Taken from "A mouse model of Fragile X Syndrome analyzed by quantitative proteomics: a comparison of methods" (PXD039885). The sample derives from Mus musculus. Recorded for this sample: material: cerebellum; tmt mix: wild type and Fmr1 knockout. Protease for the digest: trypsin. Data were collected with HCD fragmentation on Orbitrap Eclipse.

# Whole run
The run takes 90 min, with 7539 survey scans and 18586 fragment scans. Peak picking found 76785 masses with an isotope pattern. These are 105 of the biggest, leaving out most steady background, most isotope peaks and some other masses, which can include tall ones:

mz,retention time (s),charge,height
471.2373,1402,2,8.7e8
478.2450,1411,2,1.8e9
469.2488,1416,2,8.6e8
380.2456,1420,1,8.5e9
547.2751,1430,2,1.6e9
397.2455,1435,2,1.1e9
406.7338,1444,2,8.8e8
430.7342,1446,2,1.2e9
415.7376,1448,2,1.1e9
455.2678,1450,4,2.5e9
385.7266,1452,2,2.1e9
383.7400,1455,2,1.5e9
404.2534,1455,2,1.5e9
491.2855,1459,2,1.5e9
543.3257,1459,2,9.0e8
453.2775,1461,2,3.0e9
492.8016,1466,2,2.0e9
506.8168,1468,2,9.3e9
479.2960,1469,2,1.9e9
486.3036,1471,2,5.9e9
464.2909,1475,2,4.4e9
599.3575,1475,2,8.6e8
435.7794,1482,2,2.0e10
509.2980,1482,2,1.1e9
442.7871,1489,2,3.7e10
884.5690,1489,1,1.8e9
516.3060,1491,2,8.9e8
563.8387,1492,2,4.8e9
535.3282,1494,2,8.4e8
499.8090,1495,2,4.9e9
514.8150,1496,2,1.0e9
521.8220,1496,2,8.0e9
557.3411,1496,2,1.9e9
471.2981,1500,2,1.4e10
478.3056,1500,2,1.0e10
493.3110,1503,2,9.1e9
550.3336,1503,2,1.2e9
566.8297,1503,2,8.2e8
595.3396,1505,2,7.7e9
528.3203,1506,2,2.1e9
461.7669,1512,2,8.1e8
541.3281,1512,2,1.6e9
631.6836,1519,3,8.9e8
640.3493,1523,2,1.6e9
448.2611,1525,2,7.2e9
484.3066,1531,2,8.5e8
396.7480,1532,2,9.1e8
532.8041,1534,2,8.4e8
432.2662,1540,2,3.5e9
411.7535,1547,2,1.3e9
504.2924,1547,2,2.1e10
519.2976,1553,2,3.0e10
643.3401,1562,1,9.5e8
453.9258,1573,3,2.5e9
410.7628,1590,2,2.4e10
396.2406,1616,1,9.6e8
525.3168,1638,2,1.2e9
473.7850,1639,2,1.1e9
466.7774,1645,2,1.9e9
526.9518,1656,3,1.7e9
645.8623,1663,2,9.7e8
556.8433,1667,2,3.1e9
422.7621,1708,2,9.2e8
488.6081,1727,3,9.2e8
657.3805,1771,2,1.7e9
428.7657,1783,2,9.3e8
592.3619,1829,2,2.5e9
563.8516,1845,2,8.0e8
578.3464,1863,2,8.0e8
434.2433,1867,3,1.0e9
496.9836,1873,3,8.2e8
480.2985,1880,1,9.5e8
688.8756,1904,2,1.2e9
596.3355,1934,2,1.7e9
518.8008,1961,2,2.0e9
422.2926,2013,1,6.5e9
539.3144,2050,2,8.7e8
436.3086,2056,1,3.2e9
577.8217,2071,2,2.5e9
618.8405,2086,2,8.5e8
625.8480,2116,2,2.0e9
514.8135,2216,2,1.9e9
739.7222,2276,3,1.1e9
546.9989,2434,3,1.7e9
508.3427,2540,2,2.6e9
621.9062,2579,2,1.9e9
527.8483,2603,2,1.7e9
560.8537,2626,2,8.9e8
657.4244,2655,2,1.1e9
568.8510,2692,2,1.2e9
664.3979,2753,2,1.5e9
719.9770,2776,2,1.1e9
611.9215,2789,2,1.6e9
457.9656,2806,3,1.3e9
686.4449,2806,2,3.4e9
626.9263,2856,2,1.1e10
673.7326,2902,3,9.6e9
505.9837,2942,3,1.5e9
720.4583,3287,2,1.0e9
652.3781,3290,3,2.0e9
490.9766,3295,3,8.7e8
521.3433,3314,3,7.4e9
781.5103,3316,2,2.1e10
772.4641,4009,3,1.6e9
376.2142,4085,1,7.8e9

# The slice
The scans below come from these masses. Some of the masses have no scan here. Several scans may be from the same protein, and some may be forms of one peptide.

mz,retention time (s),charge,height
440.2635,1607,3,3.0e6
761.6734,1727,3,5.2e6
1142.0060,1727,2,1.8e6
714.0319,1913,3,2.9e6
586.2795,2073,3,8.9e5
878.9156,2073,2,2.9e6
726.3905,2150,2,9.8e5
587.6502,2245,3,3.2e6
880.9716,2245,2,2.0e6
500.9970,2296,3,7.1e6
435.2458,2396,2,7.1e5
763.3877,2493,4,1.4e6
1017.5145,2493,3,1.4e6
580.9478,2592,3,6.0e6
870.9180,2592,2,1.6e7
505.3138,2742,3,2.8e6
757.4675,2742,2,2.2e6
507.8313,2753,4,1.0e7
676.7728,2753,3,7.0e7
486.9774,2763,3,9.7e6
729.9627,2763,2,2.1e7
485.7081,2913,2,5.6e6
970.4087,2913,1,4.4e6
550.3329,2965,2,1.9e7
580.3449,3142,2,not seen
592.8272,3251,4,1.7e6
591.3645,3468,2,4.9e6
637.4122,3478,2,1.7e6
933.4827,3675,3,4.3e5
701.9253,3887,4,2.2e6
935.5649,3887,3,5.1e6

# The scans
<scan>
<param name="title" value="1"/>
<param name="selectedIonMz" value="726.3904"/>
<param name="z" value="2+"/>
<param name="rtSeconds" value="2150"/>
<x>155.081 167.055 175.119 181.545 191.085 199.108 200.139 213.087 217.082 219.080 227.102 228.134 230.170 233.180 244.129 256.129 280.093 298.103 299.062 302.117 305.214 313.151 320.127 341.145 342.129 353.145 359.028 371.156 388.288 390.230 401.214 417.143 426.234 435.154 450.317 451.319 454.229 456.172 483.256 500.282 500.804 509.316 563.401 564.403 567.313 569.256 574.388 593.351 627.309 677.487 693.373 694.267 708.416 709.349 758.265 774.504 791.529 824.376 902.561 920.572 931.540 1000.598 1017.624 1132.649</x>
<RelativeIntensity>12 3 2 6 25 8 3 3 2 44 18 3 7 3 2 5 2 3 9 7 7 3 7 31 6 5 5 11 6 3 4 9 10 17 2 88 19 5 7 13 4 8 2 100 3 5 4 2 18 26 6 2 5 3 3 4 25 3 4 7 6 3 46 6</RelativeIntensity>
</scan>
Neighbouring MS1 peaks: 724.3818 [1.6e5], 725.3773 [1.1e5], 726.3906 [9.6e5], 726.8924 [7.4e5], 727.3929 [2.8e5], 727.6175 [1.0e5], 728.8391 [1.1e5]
Peak labels:
155.081 → b2-CH4SO
191.085 → a2
199.108 → int. PE-CO
200.139 → int. NI-CO
213.087 → int. DP
217.082 → int. TD
219.080 → b2
227.102 → int. PE
228.134 → int. NI
256.129 → b3-CH4SO
302.117 → b3-H2O
305.214 → intact tag
320.127 → b3
341.145 → int. PEN
342.129 → int. DPE
371.156 → b4-CH4SO
417.143 → b4-H2O
435.154 → b4
451.319 → y1
454.229 → int. PENI
456.172 → int. DPEN
500.804 → y6-NH3^2+
509.316 → y6^2+
564.403 → y2
567.313 → int. PENII
677.487 → y3
758.265 → b7-NH3
774.504 → y4-NH3
791.529 → y4
824.376 → b8-CH4SO
902.561 → y5-H2O
920.572 → y5
1000.598 → y6-NH3
1017.624 → y6
1132.649 → y7
Ranking:
  M(ox)ATDPENIIK(tmtpro) 99%
Protein: Synaptophysin (Syp, Q62277)

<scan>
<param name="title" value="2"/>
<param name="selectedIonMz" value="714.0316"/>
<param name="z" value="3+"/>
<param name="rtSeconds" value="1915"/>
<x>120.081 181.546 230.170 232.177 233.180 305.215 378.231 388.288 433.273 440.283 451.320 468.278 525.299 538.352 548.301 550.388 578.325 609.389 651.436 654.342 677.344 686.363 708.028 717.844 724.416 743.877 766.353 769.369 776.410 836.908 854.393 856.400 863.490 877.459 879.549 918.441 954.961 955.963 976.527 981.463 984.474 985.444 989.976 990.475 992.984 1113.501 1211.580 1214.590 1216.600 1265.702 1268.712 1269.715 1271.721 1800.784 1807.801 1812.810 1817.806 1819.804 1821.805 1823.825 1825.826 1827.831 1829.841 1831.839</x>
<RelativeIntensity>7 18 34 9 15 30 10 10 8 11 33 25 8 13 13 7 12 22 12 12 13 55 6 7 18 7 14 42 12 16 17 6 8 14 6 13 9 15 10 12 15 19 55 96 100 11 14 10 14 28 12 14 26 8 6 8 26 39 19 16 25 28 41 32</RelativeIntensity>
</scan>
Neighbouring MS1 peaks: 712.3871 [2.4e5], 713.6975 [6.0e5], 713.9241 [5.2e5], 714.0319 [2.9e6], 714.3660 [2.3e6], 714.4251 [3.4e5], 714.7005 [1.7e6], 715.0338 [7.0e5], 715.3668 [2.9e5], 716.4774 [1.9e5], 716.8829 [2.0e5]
Peak labels:
120.081 → imm F
305.215 → intact tag
440.283 → a1
451.320 → y1
468.278 → b1
525.299 → b2
538.352 → y2
578.325 → y7^2+
609.389 → y3
654.342 → b3
686.363 → y9^2+
708.028 → parent-H2O^3+
724.416 → y4
743.877 → y10^2+
766.353 → b10^2+
769.369 → b4
836.908 → y12^2+
856.400 → b5
863.490 → y5-NH3
985.444 → b6
1113.501 → b7
Ranking:
  (tmtpro)-YGEDSEQFRDASK(tmtpro) 99%
Protein: Renin receptor (Atp6ap2, Q9CYN9)

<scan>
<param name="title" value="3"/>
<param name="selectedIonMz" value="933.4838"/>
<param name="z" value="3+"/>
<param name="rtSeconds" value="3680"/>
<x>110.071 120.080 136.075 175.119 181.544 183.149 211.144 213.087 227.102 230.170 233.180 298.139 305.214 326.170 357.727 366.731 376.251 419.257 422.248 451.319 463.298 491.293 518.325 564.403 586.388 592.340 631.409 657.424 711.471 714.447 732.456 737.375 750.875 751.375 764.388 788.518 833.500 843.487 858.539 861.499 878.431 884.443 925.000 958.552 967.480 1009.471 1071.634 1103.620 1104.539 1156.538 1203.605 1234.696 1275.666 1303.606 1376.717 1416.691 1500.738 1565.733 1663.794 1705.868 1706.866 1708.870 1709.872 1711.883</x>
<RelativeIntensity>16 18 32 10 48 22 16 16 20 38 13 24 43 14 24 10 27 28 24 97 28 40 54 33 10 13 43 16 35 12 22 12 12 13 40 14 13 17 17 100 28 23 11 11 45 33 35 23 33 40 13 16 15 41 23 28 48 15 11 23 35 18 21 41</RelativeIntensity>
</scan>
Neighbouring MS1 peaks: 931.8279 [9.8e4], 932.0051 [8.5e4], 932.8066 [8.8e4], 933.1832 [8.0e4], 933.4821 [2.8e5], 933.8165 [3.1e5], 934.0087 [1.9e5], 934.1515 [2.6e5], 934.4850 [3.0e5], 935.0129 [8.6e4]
Peak labels:
110.071 → imm H
120.080 → imm F
136.075 → imm Y
175.119 → y1
298.139 → int. PEA
305.214 → intact tag
419.257 → b1
518.325 → b2
631.409 → b3
714.447 → b4-H2O
732.456 → b4
737.375 → y6
833.500 → a5
843.487 → b5-H2O
861.499 → b5
884.443 → y7
958.552 → b6
967.480 → y8-CH4SO
1071.634 → b7
1104.539 → y9-CH4SO
1203.605 → y10-CH4SO
1234.696 → b8
1500.738 → y13-CH4SO
1663.794 → y14-CH4SO
Ranking:
  (tmtpro)-NVITEPIYPEAVHM(ox)FAVNMFR 99%
Protein: Serine/threonine-protein phosphatase 2A 56 kDa regulatory subunit gamma isoform (Ppp2r5c, Q60996)

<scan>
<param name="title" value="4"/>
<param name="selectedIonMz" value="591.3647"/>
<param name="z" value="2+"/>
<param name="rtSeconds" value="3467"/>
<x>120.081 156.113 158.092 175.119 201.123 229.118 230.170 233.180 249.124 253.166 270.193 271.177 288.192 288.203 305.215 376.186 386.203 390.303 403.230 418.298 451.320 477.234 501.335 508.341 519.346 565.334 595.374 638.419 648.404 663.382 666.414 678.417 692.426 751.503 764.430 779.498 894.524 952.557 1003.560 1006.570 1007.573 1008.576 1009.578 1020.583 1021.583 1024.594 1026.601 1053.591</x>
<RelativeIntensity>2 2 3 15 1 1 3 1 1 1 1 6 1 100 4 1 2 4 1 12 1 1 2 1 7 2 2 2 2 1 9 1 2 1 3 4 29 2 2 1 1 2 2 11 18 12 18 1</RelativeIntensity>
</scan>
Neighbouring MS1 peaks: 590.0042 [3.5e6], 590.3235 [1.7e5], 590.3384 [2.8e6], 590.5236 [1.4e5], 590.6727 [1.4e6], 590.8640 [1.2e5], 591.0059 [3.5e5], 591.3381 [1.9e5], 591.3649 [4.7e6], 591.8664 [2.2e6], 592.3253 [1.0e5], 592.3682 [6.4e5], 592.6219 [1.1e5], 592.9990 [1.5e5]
Peak labels:
120.081 → imm F
158.092 → y1-NH3
175.119 → y1
201.123 → int. LD-CO
229.118 → int. LD
249.124 → int. TF
270.193 → y2-H2O
271.177 → y2-NH3
288.203 → y2
305.215 → intact tag
376.186 → int. FLD
386.203 → y3-NH3
390.303 → a1
403.230 → y3
418.298 → b1
477.234 → int. TFLD
501.335 → b2-H2O
519.346 → b2
638.419 → a3
648.404 → b3-H2O
663.382 → y5
666.414 → b3
751.503 → a4
764.430 → y6
779.498 → b4
894.524 → b5
Ranking:
  (tmtpro)-LTFLDLR 99%
Protein: Leucine-rich repeat-containing protein 40 (Lrrc40, Q9CRC8)

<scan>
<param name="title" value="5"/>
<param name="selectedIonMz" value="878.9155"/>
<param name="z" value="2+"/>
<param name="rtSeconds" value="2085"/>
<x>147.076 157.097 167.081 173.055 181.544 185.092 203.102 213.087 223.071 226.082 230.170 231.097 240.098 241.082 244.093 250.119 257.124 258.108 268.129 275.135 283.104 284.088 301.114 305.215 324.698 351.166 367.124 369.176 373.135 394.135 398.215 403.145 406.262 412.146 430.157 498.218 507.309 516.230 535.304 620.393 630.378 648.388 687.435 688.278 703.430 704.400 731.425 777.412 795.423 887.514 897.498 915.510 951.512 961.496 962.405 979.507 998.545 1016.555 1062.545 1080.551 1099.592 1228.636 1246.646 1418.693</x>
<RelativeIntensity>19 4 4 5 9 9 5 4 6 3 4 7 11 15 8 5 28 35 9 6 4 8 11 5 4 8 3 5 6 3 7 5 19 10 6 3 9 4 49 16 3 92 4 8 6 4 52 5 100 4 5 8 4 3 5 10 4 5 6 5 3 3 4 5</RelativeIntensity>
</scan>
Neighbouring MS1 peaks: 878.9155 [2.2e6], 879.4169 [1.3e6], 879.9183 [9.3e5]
Peak labels:
147.076 → y1
157.097 → int. PS-CO
167.081 → int. PS-H2O
173.055 → int. GD
185.092 → int. PS
203.102 → int. TT
213.087 → int. TE-H2O
231.097 → int. TE
244.093 → int. DQ
257.124 → y2-H2O
258.108 → y2-NH3
275.135 → y2
301.114 → int. GDQ
305.215 → intact tag
373.135 → y3-NH3
403.145 → int. TEGD
406.262 → b1
430.157 → y4-NH3
507.309 → a2
516.230 → int. PSTTE
535.304 → b2
620.393 → a3
630.378 → b3-H2O
648.388 → b3
731.425 → b4-CH4SO
777.412 → b4-H2O
795.423 → b4
915.510 → b6-CH4SO
951.512 → a6
961.496 → b6-H2O
962.405 → y9
979.507 → b6
1016.555 → b7-CH4SO
1062.545 → b7-H2O
1080.551 → b7
1246.646 → b9-CH4SO
1418.693 → b11-CH4SO
Ranking:
  (tmtpro)-TELM(ox)PSTTEGDQQ 99%
Protein: CKLF-like MARVEL transmembrane domain-containing protein 5 (Cmtm5, Q9D6G9)

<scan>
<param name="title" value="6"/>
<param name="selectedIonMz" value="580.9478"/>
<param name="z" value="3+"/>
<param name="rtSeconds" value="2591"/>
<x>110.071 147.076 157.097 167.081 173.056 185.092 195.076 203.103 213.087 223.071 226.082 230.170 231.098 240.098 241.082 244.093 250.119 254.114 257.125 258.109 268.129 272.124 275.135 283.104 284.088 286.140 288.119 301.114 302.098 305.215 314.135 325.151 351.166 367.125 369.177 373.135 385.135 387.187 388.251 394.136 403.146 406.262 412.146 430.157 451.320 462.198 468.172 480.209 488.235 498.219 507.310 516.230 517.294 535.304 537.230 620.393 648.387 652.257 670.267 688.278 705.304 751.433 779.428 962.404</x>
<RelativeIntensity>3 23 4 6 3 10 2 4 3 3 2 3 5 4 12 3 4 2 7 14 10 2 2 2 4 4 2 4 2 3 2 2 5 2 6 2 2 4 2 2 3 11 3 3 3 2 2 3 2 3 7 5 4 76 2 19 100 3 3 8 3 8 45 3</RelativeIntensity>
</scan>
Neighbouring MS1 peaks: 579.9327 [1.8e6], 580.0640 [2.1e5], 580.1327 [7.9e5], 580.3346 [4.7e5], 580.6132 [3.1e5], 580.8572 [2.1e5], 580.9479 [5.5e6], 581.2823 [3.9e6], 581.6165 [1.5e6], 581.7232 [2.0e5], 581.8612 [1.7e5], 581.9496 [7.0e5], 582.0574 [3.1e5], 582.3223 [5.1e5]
Compared with scan 5, this peptide measures about 15.99 Da lighter. Shared peaks include that scan's b1, b2, b3, y1, y2 and y9. Shifted by that mass: scan 5's b4 to 779.428.
Peak labels:
147.076 → y1
157.097 → int. PS-CO
167.081 → int. PS-H2O
173.056 → int. GD
185.092 → int. PS
203.103 → int. TT
213.087 → int. TE-H2O
231.098 → int. TE
244.093 → int. DQ
257.125 → y2-H2O
258.109 → y2-NH3
268.129 → int. PST-H2O
275.135 → y2
284.088 → int. EGD-H2O
286.140 → int. PST
288.119 → int. TEG
301.114 → int. GDQ
302.098 → int. EGD
305.215 → intact tag
373.135 → y3-NH3
387.187 → int. PSTT
403.146 → int. TEGD
406.262 → b1
430.157 → y4-NH3
507.310 → a2
516.230 → int. PSTTE
517.294 → b2-H2O
535.304 → b2
620.393 → a3
648.387 → b3
751.433 → a4
779.428 → b4
962.404 → y9
Ranking:
  (tmtpro)-TELMPSTTEGDQQ 99%
Protein: CKLF-like MARVEL transmembrane domain-containing protein 5 (Cmtm5, Q9D6G9)

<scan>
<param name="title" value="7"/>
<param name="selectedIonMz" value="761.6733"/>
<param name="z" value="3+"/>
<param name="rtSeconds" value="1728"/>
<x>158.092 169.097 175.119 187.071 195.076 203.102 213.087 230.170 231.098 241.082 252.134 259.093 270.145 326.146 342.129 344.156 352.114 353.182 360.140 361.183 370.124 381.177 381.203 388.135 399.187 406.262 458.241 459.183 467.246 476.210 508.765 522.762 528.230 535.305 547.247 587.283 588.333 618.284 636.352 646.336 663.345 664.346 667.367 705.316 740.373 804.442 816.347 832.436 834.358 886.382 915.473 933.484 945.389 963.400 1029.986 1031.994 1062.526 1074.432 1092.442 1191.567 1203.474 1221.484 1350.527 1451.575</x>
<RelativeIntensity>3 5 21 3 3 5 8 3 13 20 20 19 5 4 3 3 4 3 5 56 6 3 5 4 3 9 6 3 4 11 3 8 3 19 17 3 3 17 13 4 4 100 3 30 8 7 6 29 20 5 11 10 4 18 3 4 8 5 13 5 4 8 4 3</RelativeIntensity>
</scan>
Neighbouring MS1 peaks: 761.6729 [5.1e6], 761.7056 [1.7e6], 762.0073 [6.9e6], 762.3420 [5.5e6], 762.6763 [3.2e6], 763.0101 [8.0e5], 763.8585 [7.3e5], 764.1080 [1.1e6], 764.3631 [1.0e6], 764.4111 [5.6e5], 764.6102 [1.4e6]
Peak labels:
158.092 → y1-NH3
169.097 → int. PA
175.119 → y1
187.071 → int. AD
203.102 → int. TE-CO
213.087 → int. TE-H2O
231.098 → int. TE
241.082 → int. EE-H2O
252.134 → int. PAT-H2O
259.093 → int. EE
270.145 → int. PAT
342.129 → int. TEE-H2O
344.156 → y3-NH3
360.140 → int. TEE
361.183 → y3
370.124 → int. EEE-H2O
388.135 → int. EEE
399.187 → int. EPAT
406.262 → b1
459.183 → y4-NH3
476.210 → y4
528.230 → int. PATEE
535.305 → b2
547.247 → y5
618.284 → y6
636.352 → a3
646.336 → b3-H2O
664.346 → b3
705.316 → y7
804.442 → a5
816.347 → y8-H2O
832.436 → b5
834.358 → y8
915.473 → b6-H2O
933.484 → b6
945.389 → y9-H2O
963.400 → y9
1062.526 → b7
1074.432 → y10-H2O
1092.442 → y10
1191.567 → b8
1203.474 → y11-H2O
1221.484 → y11
1350.527 → y12
1451.575 → y13
Ranking:
  (tmtpro)-TEEPATEEEEESAADGER 99%
Protein: Striatin-interacting proteins 2 (Strip2, Q8C9H6)

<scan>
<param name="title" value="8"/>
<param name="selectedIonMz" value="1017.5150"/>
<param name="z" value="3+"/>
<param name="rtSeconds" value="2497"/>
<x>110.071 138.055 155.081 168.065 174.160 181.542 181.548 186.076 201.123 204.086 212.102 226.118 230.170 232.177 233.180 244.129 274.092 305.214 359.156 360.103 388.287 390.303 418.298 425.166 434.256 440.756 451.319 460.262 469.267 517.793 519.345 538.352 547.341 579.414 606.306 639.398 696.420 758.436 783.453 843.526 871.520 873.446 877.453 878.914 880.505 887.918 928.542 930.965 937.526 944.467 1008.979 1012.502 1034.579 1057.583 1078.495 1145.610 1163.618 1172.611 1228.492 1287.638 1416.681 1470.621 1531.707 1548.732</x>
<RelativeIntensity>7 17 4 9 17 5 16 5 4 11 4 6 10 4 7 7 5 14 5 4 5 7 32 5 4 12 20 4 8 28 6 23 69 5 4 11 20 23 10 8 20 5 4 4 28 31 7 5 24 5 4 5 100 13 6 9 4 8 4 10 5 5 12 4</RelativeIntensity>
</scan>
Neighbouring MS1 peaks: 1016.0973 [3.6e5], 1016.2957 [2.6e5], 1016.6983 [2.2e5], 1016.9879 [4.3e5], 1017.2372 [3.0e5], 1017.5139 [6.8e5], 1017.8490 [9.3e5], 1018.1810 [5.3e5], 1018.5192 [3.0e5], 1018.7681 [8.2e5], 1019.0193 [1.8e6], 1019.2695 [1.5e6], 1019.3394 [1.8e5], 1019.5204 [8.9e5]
Peak labels:
155.081 → int. PG
212.102 → int. PN
305.214 → intact tag
360.103 → int. EDD
440.756 → y6^2+
451.319 → y1
460.262 → y7-H2O^2+
469.267 → y7^2+
517.793 → y8^2+
538.352 → y2
639.398 → y3
696.420 → y4
783.453 → y5
878.914 → b13-H2O^2+
880.505 → y6
887.918 → b13^2+
937.526 → y7
944.467 → b14^2+
1008.979 → b15^2+
1034.579 → y8
1145.610 → y9-H2O
1163.618 → y9
Ranking:
  LEPNLGEDDEDK(tmtpro)DLEPGPSGTSK(tmtpro) 90%
Protein: Symplekin (Sympk, Q80X82)

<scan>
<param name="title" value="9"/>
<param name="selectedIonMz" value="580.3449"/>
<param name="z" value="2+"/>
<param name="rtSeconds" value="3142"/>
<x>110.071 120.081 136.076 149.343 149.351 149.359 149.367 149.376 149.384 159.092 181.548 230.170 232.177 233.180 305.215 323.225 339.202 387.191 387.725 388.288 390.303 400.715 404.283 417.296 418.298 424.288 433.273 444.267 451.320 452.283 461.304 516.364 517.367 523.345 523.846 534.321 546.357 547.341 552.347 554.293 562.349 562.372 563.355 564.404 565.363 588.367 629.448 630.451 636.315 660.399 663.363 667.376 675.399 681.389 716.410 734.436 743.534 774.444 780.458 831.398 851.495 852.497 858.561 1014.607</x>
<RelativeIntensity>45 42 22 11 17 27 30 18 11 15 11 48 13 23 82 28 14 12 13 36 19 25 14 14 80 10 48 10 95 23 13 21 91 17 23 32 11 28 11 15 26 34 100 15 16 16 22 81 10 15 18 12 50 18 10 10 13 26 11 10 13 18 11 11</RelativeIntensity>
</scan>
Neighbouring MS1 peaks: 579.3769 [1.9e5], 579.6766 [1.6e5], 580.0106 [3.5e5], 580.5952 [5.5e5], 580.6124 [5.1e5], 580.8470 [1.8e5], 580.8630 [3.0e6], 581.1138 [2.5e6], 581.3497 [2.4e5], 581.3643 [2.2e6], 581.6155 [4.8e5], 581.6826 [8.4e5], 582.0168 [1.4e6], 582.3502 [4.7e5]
Peak labels: no ion series assigned
Ranking: not identified

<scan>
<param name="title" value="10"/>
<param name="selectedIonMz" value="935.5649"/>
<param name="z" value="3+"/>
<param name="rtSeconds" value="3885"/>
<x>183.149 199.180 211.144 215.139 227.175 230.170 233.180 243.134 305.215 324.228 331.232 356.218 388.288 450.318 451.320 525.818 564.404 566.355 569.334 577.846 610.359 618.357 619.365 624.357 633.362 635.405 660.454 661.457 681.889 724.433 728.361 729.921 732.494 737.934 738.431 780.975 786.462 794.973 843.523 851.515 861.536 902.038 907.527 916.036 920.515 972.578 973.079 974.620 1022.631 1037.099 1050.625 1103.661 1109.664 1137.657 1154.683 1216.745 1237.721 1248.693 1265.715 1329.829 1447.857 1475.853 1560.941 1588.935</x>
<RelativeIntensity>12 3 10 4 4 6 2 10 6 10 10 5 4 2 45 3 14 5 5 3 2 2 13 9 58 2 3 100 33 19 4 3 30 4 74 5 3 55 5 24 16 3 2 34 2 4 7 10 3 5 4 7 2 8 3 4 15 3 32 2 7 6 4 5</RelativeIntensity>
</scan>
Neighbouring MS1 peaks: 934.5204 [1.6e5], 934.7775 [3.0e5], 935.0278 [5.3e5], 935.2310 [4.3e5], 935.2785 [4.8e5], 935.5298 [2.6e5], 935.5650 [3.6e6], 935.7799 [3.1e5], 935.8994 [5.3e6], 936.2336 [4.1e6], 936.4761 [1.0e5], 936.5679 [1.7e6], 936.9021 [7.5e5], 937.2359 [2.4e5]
Peak labels:
183.149 → int. PI-CO
199.180 → int. IL-CO
211.144 → int. PI
215.139 → int. EI-CO
227.175 → int. IL
243.134 → int. EI
305.215 → intact tag
324.228 → int. PIL
331.232 → y3^2+
356.218 → int. LLE
451.320 → y1
525.818 → b6^2+
564.404 → y2
566.355 → int. PILLE
569.334 → b7^2+
624.357 → b8-H2O^2+
633.362 → b8^2+
661.457 → y3
681.889 → b9^2+
729.921 → b10-NH3^2+
732.494 → y4
738.431 → b10^2+
786.462 → b11-NH3^2+
794.973 → b11^2+
843.523 → y5-H2O
851.515 → b12^2+
861.536 → y5
907.527 → b13-NH3^2+
916.036 → b13^2+
920.515 → b5-NH3
972.578 → b14^2+
973.079 → b14^2+ isotope
974.620 → y6
1022.631 → a6
1037.099 → b15^2+
1050.625 → b6
1103.661 → y7
1109.664 → a7
1137.657 → b7
1216.745 → y8
1237.721 → a8
1248.693 → b8-NH3
1265.715 → b8
1329.829 → y9
1447.857 → a10
1475.853 → b10
1560.941 → a11
1588.935 → b11
Ranking:
  (tmtpro)-SREIFLSQPILLELEAPLK(tmtpro) 99%
Protein: Serine/threonine-protein phosphatase PP1-beta catalytic subunit (Ppp1cb, P62141) (or a close relative)

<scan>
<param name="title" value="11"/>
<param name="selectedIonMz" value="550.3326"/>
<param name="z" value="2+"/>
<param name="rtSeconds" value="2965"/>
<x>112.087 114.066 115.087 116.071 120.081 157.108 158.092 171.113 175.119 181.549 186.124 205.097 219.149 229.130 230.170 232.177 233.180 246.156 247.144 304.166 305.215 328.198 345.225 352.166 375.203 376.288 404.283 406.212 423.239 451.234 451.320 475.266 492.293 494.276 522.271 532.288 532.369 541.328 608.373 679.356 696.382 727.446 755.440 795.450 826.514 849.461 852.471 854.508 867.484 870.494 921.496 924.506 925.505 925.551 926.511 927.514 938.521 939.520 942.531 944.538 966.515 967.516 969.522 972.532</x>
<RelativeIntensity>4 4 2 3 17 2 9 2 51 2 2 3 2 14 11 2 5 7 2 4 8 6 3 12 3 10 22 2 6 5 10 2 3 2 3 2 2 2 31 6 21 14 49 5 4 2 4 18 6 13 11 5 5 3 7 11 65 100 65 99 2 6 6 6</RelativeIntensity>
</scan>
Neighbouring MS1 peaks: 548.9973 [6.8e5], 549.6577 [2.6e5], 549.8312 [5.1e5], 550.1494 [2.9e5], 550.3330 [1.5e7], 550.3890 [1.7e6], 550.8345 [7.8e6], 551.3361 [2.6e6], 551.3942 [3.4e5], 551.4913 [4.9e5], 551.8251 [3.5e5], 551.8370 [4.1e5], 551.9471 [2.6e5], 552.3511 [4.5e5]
Peak labels:
112.087 → imm R-NH3
120.081 → imm F
157.108 → y1-H2O
158.092 → y1-NH3
175.119 → y1
229.130 → y2-NH3
246.156 → y2
304.166 → int. GFV
305.215 → intact tag
328.198 → y3-NH3
345.225 → y3
352.166 → int. FGF
375.203 → int. GFVA
376.288 → a1
404.283 → b1
451.234 → int. FGFV
475.266 → y4-NH3
492.293 → y4
532.288 → y5-NH3
541.328 → parent-H2O^2+
608.373 → b3
679.356 → y6-NH3
696.382 → y6
727.446 → a4
755.440 → b4
826.514 → a5
854.508 → b5
925.551 → b6
Ranking:
  (tmtpro)-VFGFVAR 99%
Protein: Tensin-3 (Tns3, Q5SSZ5)

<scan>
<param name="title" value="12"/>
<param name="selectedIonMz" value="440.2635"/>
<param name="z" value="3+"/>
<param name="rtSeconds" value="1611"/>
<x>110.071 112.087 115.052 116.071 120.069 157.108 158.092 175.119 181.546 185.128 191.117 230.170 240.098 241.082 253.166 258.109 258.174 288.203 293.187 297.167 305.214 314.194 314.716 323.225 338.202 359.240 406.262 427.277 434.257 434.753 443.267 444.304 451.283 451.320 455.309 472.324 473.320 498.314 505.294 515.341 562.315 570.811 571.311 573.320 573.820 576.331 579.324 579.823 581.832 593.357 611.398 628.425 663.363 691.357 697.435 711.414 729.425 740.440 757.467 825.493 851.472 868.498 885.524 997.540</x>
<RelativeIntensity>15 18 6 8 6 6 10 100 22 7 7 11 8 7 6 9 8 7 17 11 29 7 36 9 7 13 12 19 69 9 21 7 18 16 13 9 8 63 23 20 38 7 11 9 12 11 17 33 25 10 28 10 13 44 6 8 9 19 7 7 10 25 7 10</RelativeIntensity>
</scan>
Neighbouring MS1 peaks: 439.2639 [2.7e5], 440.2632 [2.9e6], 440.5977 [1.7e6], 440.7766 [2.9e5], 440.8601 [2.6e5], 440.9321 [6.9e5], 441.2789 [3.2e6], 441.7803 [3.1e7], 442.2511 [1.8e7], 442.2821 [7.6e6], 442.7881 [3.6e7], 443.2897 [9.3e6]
Peak labels:
112.087 → imm R-NH3
157.108 → y1-H2O
158.092 → y1-NH3
175.119 → y1
185.128 → int. IA
240.098 → int. QE-H2O
258.109 → int. QE
258.174 → y4^2+
305.214 → intact tag
314.194 → y2-NH3
314.716 → y5^2+
406.262 → a1
427.277 → y3-NH3
434.257 → b1
434.753 → y7-NH3^2+
443.267 → y7^2+
444.304 → y3
498.314 → y4-NH3
515.341 → y4
562.315 → b2
611.398 → y5-NH3
628.425 → y5
663.363 → a3
691.357 → b3
740.440 → y6-NH3
757.467 → y6
868.498 → y7-NH3
885.524 → y7
Ranking:
  (tmtpro)-EQEIALRR 99%
Protein: GRB10-interacting GYF protein 2 (Gigyf2, Q6Y7W8)

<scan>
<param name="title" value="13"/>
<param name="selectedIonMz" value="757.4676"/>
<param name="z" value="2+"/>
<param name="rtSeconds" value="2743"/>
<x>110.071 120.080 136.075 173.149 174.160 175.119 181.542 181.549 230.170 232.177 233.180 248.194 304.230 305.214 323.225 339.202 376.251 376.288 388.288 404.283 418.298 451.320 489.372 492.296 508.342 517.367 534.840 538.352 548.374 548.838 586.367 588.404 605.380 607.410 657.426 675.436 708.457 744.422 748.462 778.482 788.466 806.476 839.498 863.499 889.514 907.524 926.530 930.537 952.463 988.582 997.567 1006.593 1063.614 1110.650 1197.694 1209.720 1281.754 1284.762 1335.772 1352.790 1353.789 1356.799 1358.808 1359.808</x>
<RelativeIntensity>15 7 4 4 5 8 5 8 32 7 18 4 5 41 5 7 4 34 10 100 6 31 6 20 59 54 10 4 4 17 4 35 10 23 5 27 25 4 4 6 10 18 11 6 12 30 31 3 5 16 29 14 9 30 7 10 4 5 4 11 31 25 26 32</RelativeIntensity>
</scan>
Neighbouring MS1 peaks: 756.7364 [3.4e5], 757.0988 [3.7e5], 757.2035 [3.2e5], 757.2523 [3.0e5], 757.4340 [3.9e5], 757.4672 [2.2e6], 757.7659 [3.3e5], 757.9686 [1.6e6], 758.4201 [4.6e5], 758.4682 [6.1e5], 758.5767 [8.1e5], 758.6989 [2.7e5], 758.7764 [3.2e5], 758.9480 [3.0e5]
Peak labels:
305.214 → intact tag
376.288 → a1
404.283 → b1
451.320 → y1
489.372 → a2
508.342 → y2
517.367 → b2
588.404 → b3
607.410 → y3
657.426 → b4-H2O
675.436 → b4
708.457 → y4
748.462 → parent-H2O^2+
778.482 → a5
788.466 → b5-H2O
806.476 → b5
839.498 → y5
889.514 → b6-H2O
907.524 → b6
926.530 → y6
988.582 → b7-H2O
997.567 → y7
1006.593 → b7
1063.614 → b8
1110.650 → y8
Ranking:
  (tmtpro)-VIASMTVGK(tmtpro) 99%
Protein: AP-1 complex subunit beta-1 (Ap1b1, O35643)

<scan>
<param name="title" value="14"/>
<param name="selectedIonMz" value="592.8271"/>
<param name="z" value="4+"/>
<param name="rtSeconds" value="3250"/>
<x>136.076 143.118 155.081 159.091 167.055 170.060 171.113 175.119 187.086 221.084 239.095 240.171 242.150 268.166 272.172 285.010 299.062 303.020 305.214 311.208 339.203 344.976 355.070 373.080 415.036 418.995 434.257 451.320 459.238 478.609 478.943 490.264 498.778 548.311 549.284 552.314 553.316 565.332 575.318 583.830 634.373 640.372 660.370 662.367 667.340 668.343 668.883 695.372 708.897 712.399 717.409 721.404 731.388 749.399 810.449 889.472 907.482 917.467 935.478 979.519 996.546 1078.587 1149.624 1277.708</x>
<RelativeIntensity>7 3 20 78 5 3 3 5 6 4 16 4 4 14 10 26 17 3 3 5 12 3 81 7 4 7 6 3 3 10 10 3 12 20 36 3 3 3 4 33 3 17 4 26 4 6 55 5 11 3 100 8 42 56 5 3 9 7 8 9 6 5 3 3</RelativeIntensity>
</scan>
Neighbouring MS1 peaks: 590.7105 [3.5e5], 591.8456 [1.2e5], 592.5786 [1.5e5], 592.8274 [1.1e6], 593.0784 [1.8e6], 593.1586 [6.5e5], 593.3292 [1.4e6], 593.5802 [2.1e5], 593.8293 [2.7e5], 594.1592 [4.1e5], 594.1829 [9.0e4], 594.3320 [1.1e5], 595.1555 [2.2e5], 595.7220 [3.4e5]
Peak labels:
143.118 → int. GL-CO
155.081 → int. PG
159.091 → imm W
171.113 → int. GL
175.119 → y1
242.150 → int. GLA
268.166 → int. PGL
272.172 → y2
305.214 → intact tag
339.203 → int. PGLA
434.257 → b1
478.609 → y13^3+
478.943 → y13^3+ isotope
490.264 → y8-NH3^2+
498.778 → y8^2+
548.311 → y9^2+
549.284 → b2
565.332 → y4
575.318 → y10-NH3^2+
583.830 → y10^2+
634.373 → a3
640.372 → y11^2+
660.370 → y12-NH3^2+
662.367 → b3
668.883 → y12^2+
695.372 → y5-NH3
708.897 → y13-NH3^2+
712.399 → y5
717.409 → y13^2+
721.404 → a4
731.388 → b4-H2O
749.399 → b4
810.449 → y14^2+
907.482 → a5
917.467 → b5-H2O
935.478 → b5
979.519 → y8-NH3
996.546 → y8
1078.587 → y9-NH3
1149.624 → y10-NH3
Ranking:
  (tmtpro)-EDLSWPGLAVGNLFHRPR 99%
Protein: Renin receptor (Atp6ap2, Q9CYN9)

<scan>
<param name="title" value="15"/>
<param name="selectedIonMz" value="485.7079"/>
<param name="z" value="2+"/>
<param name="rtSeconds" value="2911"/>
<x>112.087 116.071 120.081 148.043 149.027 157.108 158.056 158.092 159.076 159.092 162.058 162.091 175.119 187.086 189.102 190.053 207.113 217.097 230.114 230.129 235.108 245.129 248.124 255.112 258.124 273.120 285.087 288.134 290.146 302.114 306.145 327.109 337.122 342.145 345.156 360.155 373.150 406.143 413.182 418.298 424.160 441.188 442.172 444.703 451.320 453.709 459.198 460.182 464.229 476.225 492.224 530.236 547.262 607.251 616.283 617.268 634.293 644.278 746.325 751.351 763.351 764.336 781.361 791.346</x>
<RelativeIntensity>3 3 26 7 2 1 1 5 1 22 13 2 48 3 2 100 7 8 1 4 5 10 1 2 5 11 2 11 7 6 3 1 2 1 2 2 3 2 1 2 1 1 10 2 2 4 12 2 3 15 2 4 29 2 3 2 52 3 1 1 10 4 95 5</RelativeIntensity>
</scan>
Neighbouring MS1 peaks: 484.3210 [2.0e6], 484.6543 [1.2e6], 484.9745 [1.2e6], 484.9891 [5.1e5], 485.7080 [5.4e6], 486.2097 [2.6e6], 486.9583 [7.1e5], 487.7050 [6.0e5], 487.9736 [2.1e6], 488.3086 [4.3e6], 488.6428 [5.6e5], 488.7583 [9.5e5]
Peak labels:
112.087 → imm R-NH3
120.081 → imm F
157.108 → y1-H2O
158.092 → y1-NH3
159.076 → int. SA
159.092 → imm W
162.058 → a1
175.119 → y1
190.053 → b1
207.113 → int. FS-CO
217.097 → int. FS-H2O
230.129 → int. AW-CO
235.108 → int. FS
258.124 → int. AW
273.120 → y2-NH3
288.134 → int. FSA-H2O
290.146 → y2
302.114 → int. WD
306.145 → int. FSA
337.122 → b2
345.156 → int. SAW
360.155 → b3-CH4SO
373.150 → int. AWD
406.143 → b3-H2O
453.709 → parent-CH4SO^2+
459.198 → y3-NH3
460.182 → int. SAWD
476.225 → y3
492.224 → int. FSAW
530.236 → y4-NH3
547.262 → y4
616.283 → y5-H2O
617.268 → y5-NH3
634.293 → y5
763.351 → y6-H2O
764.336 → y6-NH3
781.361 → y6
Ranking:
  (ac)-M(ox)FSAWDR 99%
Protein: CKLF-like MARVEL transmembrane domain-containing protein 5 (Cmtm5, Q9D6G9)

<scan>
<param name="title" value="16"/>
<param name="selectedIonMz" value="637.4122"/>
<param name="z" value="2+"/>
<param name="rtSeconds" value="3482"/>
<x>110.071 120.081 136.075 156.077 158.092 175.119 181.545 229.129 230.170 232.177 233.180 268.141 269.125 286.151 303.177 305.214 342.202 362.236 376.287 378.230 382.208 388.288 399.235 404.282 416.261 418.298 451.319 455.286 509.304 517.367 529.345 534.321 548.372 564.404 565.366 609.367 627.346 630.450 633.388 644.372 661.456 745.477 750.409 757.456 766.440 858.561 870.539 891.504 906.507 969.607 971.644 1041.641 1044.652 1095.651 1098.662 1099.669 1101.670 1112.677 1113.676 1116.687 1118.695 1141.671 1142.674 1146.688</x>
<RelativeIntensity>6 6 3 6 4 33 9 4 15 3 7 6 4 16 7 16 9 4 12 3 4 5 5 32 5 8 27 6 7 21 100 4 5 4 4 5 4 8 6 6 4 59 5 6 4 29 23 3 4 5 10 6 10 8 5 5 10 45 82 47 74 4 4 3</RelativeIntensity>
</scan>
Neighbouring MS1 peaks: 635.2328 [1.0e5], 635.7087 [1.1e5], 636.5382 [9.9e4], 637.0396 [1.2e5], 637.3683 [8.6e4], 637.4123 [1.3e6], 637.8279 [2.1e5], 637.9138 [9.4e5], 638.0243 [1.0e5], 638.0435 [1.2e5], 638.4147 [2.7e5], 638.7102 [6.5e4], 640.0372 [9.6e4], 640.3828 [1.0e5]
Peak labels:
158.092 → y1-NH3
175.119 → y1
286.151 → y2-NH3
303.177 → y2
305.214 → intact tag
342.202 → int. LID
376.287 → a1
399.235 → y3-NH3
404.282 → b1
416.261 → y3
455.286 → int. LIDL
517.367 → b2
529.345 → y4
627.346 → y5-NH3
630.450 → b3
644.372 → y5
745.477 → b4
757.456 → y6
858.561 → b5
870.539 → y7
971.644 → b6
Ranking:
  (tmtpro)-VLIDLIQR 50%
  (tmtpro)-VLLDILQR 50%
Protein: Caspase recruitment domain-containing protein 9 (Card9, A2AIV8) (or a close relative)

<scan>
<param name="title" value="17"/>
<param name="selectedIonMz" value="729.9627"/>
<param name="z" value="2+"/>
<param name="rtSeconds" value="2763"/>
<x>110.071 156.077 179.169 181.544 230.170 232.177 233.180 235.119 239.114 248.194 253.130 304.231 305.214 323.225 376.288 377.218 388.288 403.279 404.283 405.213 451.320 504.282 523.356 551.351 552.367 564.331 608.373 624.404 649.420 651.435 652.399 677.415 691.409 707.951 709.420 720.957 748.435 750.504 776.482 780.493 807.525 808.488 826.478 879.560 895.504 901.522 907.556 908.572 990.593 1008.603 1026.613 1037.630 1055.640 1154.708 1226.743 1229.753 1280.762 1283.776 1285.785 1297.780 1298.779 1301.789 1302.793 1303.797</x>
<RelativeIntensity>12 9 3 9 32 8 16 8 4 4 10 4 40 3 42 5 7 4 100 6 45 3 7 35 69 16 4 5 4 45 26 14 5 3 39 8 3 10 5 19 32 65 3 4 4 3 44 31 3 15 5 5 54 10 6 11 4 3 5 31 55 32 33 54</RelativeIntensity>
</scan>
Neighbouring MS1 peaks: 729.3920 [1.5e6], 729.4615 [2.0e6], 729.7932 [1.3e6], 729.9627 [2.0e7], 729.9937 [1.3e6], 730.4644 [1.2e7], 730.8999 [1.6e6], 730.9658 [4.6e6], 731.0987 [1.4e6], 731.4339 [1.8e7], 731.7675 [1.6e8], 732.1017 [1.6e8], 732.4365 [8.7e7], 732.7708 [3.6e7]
Peak labels:
305.214 → intact tag
376.288 → a1
404.283 → b1
405.213 → int. FTGV
451.320 → y1
523.356 → a2
551.351 → b2
552.367 → y2
624.404 → a3
651.435 → y3
652.399 → b3
691.409 → b4-H2O
709.420 → b4
720.957 → parent-H2O^2+
750.504 → y4
780.493 → a5
807.525 → y5
808.488 → b5
879.560 → a6
907.556 → b6
908.572 → y6
990.593 → b7-H2O
1008.603 → b7
1037.630 → y7-H2O
1055.640 → y7
Ranking:
  (tmtpro)-VFTGVVTK(tmtpro) 99%
Protein: Cell division cycle and apoptosis regulator protein 1 (Ccar1, Q8CH18)

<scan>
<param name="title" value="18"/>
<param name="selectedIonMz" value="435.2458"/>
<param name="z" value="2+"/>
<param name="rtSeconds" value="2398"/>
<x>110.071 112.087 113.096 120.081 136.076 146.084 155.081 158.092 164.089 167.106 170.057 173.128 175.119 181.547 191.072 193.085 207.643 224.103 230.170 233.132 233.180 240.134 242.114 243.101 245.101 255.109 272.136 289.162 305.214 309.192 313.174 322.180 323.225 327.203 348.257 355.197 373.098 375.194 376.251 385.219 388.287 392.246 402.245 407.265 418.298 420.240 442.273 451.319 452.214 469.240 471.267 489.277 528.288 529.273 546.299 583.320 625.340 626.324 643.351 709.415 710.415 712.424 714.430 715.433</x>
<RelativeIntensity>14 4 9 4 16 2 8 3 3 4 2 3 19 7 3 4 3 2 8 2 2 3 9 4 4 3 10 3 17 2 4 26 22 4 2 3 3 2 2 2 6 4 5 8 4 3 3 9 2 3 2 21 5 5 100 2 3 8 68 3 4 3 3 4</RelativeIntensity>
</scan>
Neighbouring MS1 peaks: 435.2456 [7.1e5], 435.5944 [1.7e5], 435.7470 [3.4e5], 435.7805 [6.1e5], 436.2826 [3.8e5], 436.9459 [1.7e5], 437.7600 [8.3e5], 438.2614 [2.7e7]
Peak labels:
112.087 → imm R-NH3
155.081 → int. PG
158.092 → y1-NH3
175.119 → y1
224.103 → int. PGS-H2O
242.114 → int. PGS
272.136 → y2-NH3
289.162 → y2
313.174 → y6-H2O^2+
322.180 → y6^2+
355.197 → int. LPGS
385.219 → y3-NH3
402.245 → y3
469.240 → int. PGSLN
471.267 → y4-H2O
489.277 → y4
528.288 → y5-H2O
529.273 → y5-NH3
546.299 → y5
625.340 → y6-H2O
626.324 → y6-NH3
643.351 → y6
Ranking:
  (ac)-ALPGSLNR 99%
Protein: tRNA (guanine(10)-N(2))-methyltransferase TRMT11 (Trmt11, Q9CWH5)

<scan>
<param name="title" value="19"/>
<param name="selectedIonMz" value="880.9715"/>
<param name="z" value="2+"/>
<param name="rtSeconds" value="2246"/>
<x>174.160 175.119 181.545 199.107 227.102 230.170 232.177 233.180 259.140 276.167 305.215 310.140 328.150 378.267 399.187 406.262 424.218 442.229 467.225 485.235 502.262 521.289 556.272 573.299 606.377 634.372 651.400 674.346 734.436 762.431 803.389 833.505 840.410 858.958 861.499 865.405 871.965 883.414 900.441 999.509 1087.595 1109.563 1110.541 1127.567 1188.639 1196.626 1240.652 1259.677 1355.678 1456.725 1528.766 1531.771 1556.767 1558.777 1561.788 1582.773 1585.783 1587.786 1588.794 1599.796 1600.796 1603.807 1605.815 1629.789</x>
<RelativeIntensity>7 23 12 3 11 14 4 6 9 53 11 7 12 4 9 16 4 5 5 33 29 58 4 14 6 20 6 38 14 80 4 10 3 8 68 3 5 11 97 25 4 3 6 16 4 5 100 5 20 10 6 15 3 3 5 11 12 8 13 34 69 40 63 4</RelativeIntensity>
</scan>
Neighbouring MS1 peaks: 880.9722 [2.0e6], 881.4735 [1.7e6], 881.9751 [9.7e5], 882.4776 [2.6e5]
Peak labels:
175.119 → y1
199.107 → int. PE-CO
227.102 → int. PE
259.140 → y2-NH3
276.167 → y2
305.215 → intact tag
310.140 → int. PET-H2O
328.150 → int. PET
378.267 → a1
399.187 → int. PETA
406.262 → b1
485.235 → y4-NH3
502.262 → y4
521.289 → b2
556.272 → y5-NH3
573.299 → y5
606.377 → a3
634.372 → b3
674.346 → y6
734.436 → a4
762.431 → b4
803.389 → y7
833.505 → a5
861.499 → b5
871.965 → parent-H2O^2+
883.414 → y8-NH3
900.441 → y8
999.509 → y9
1087.595 → b7
1109.563 → y10-H2O
1110.541 → y10-NH3
1127.567 → y10
1188.639 → b8
1240.652 → y11
1259.677 → b9
1355.678 → y12
Ranking:
  (tmtpro)-TDLQVPETAPETR 99%
Protein: Telomere-associated protein RIF1 (Rif1, Q6PR54)

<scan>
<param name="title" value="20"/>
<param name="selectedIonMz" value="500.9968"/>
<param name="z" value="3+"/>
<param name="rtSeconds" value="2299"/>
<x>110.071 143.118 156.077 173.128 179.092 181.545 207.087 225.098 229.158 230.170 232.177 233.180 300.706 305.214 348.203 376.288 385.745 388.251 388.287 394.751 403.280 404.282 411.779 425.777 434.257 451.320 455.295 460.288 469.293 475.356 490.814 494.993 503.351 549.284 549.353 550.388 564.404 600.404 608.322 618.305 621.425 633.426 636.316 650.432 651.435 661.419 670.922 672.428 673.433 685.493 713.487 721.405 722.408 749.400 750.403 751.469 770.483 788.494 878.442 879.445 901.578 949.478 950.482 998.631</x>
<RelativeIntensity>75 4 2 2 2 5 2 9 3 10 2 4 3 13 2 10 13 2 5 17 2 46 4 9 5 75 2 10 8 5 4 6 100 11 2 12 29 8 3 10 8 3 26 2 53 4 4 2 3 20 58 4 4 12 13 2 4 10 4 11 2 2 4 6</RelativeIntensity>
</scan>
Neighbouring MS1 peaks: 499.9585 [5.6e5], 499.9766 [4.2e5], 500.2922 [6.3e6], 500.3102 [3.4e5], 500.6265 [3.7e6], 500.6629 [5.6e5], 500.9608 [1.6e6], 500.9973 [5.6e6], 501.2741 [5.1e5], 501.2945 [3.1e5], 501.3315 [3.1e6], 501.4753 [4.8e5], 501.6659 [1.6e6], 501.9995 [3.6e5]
Peak labels:
110.071 → imm H
207.087 → int. HS-H2O
225.098 → int. HS
305.214 → intact tag
348.203 → int. PLH
376.288 → a1
385.745 → y4-H2O^2+
394.751 → y4^2+
404.282 → b1
425.777 → b5^2+
451.320 → y1
460.288 → b6-H2O^2+
469.293 → b6^2+
475.356 → a2
490.814 → y6-H2O^2+
494.993 → parent-H2O^3+
503.351 → b2
549.353 → y7^2+
564.404 → y2
600.404 → b3
633.426 → y3-H2O
651.435 → y3
685.493 → a4
713.487 → b4
770.483 → y4-H2O
788.494 → y4
901.578 → y5
998.631 → y6
Ranking:
  (tmtpro)-VVPLHSLK(tmtpro) 99%
Protein: Prolyl endopeptidase (Prep, Q9QUR6)

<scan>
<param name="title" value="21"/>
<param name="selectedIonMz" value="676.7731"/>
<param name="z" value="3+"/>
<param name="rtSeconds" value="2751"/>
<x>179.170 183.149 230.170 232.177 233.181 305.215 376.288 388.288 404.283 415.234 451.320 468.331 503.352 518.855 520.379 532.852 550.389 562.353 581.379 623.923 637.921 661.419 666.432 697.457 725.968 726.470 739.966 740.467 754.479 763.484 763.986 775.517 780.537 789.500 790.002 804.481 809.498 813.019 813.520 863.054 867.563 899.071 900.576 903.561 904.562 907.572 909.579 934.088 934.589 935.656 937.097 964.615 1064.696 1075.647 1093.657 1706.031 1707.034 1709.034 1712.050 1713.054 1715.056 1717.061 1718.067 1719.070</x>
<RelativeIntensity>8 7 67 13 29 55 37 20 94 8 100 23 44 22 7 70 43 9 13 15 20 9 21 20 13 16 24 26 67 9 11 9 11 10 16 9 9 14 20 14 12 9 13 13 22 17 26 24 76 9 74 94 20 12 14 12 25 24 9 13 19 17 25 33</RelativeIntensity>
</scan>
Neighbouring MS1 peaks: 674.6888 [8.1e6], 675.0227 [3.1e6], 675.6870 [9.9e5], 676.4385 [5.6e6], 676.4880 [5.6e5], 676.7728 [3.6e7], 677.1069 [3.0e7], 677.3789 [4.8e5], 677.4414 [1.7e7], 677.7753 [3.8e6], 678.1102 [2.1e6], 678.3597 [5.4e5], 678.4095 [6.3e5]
Peak labels:
305.215 → intact tag
376.288 → a1
404.283 → b1
415.234 → int. PLGF
451.320 → y1
468.331 → b3^2+
503.352 → b2
532.852 → b4^2+
550.389 → y2
562.353 → int. K(tmtpro)E
581.379 → b5^2+
637.921 → b6^2+
661.419 → int. VK(tmtpro)E
666.432 → b7^2+
697.457 → y3
739.966 → b8^2+
740.467 → b8^2+ isotope
754.479 → y4
763.484 → y8^2+
763.986 → y8^2+ isotope
789.500 → b9^2+
790.002 → b9^2+ isotope
813.019 → y9^2+
813.520 → y9^2+ isotope
867.563 → y5
935.656 → b3
964.615 → y6
1064.696 → b4
1075.647 → y7-H2O
1093.657 → y7
Ranking:
  (tmtpro)-VVK(tmtpro)EPLGFVK(tmtpro) 99%
Protein: Synaptophysin (Syp, Q62277)

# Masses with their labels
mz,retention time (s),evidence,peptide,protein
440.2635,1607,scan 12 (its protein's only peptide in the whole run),(tmtpro)-EQEIALRR,Gigyf2 (rests on one peptide)
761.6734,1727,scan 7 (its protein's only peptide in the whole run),(tmtpro)-TEEPATEEEEESAADGER,Strip2 (rests on one peptide)
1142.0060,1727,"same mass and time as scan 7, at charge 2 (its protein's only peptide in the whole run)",(tmtpro)-TEEPATEEEEESAADGER,Strip2 (rests on one peptide)
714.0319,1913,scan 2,(tmtpro)-YGEDSEQFRDASK(tmtpro),Atp6ap2
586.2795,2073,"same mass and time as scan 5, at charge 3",(tmtpro)-TELM(ox)PSTTEGDQQ,Cmtm5
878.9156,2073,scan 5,(tmtpro)-TELM(ox)PSTTEGDQQ,Cmtm5
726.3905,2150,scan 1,M(ox)ATDPENIIK(tmtpro),Syp
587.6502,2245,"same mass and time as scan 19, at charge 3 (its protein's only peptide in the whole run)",(tmtpro)-TDLQVPETAPETR,Rif1 (rests on one peptide)
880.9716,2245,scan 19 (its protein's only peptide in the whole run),(tmtpro)-TDLQVPETAPETR,Rif1 (rests on one peptide)
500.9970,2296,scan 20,(tmtpro)-VVPLHSLK(tmtpro),Prep
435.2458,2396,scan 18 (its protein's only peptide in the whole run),(ac)-ALPGSLNR,Trmt11 (rests on one peptide)
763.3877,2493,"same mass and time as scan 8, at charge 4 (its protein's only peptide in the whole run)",LEPNLGEDDEDK(tmtpro)DLEPGPSGTSK(tmtpro),Sympk (rests on one peptide)
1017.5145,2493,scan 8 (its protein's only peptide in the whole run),LEPNLGEDDEDK(tmtpro)DLEPGPSGTSK(tmtpro),Sympk (rests on one peptide)
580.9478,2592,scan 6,(tmtpro)-TELMPSTTEGDQQ,Cmtm5
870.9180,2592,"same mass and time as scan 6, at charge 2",(tmtpro)-TELMPSTTEGDQQ,Cmtm5
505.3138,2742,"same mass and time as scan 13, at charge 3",(tmtpro)-VIASMTVGK(tmtpro),Ap1b1
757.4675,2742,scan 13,(tmtpro)-VIASMTVGK(tmtpro),Ap1b1
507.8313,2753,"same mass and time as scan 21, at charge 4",(tmtpro)-VVK(tmtpro)EPLGFVK(tmtpro),Syp
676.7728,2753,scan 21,(tmtpro)-VVK(tmtpro)EPLGFVK(tmtpro),Syp
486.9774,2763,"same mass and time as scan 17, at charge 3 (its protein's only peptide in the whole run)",(tmtpro)-VFTGVVTK(tmtpro),Ccar1 (rests on one peptide)
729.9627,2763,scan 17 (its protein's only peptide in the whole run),(tmtpro)-VFTGVVTK(tmtpro),Ccar1 (rests on one peptide)
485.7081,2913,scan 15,(ac)-M(ox)FSAWDR,Cmtm5
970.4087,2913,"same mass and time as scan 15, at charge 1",(ac)-M(ox)FSAWDR,Cmtm5
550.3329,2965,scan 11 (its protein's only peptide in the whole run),(tmtpro)-VFGFVAR,Tns3 (rests on one peptide)
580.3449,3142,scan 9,unknown,-
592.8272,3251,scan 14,(tmtpro)-EDLSWPGLAVGNLFHRPR,Atp6ap2
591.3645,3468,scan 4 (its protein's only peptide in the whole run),(tmtpro)-LTFLDLR,Lrrc40 (rests on one peptide)
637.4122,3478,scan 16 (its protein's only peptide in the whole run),(tmtpro)-VLIDLIQR (I or L uncertain),Card9 (or a close relative) (rests on one peptide)
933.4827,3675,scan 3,(tmtpro)-NVITEPIYPEAVHM(ox)FAVNMFR,Ppp2r5c
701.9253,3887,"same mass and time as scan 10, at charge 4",(tmtpro)-SREIFLSQPILLELEAPLK(tmtpro),Ppp1cb (or a close relative)
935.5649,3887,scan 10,(tmtpro)-SREIFLSQPILLELEAPLK(tmtpro),Ppp1cb (or a close relative)

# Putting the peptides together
- Scans 1 and 21: 2 peptides of Synaptophysin (Syp, Q62277). These scans cover residues 21-30 and 170-179 of its 314 residues.
- Scans 2 and 14: 2 peptides of Renin receptor (Atp6ap2, Q9CYN9). These scans cover residues 57-74 and 227-239 of its 350 residues.
- Scans 5, 6 and 15: 2 peptides of CKLF-like MARVEL transmembrane domain-containing protein 5 (Cmtm5, Q9D6G9). These scans cover residues 1-7 and 144-156 of its 156 residues.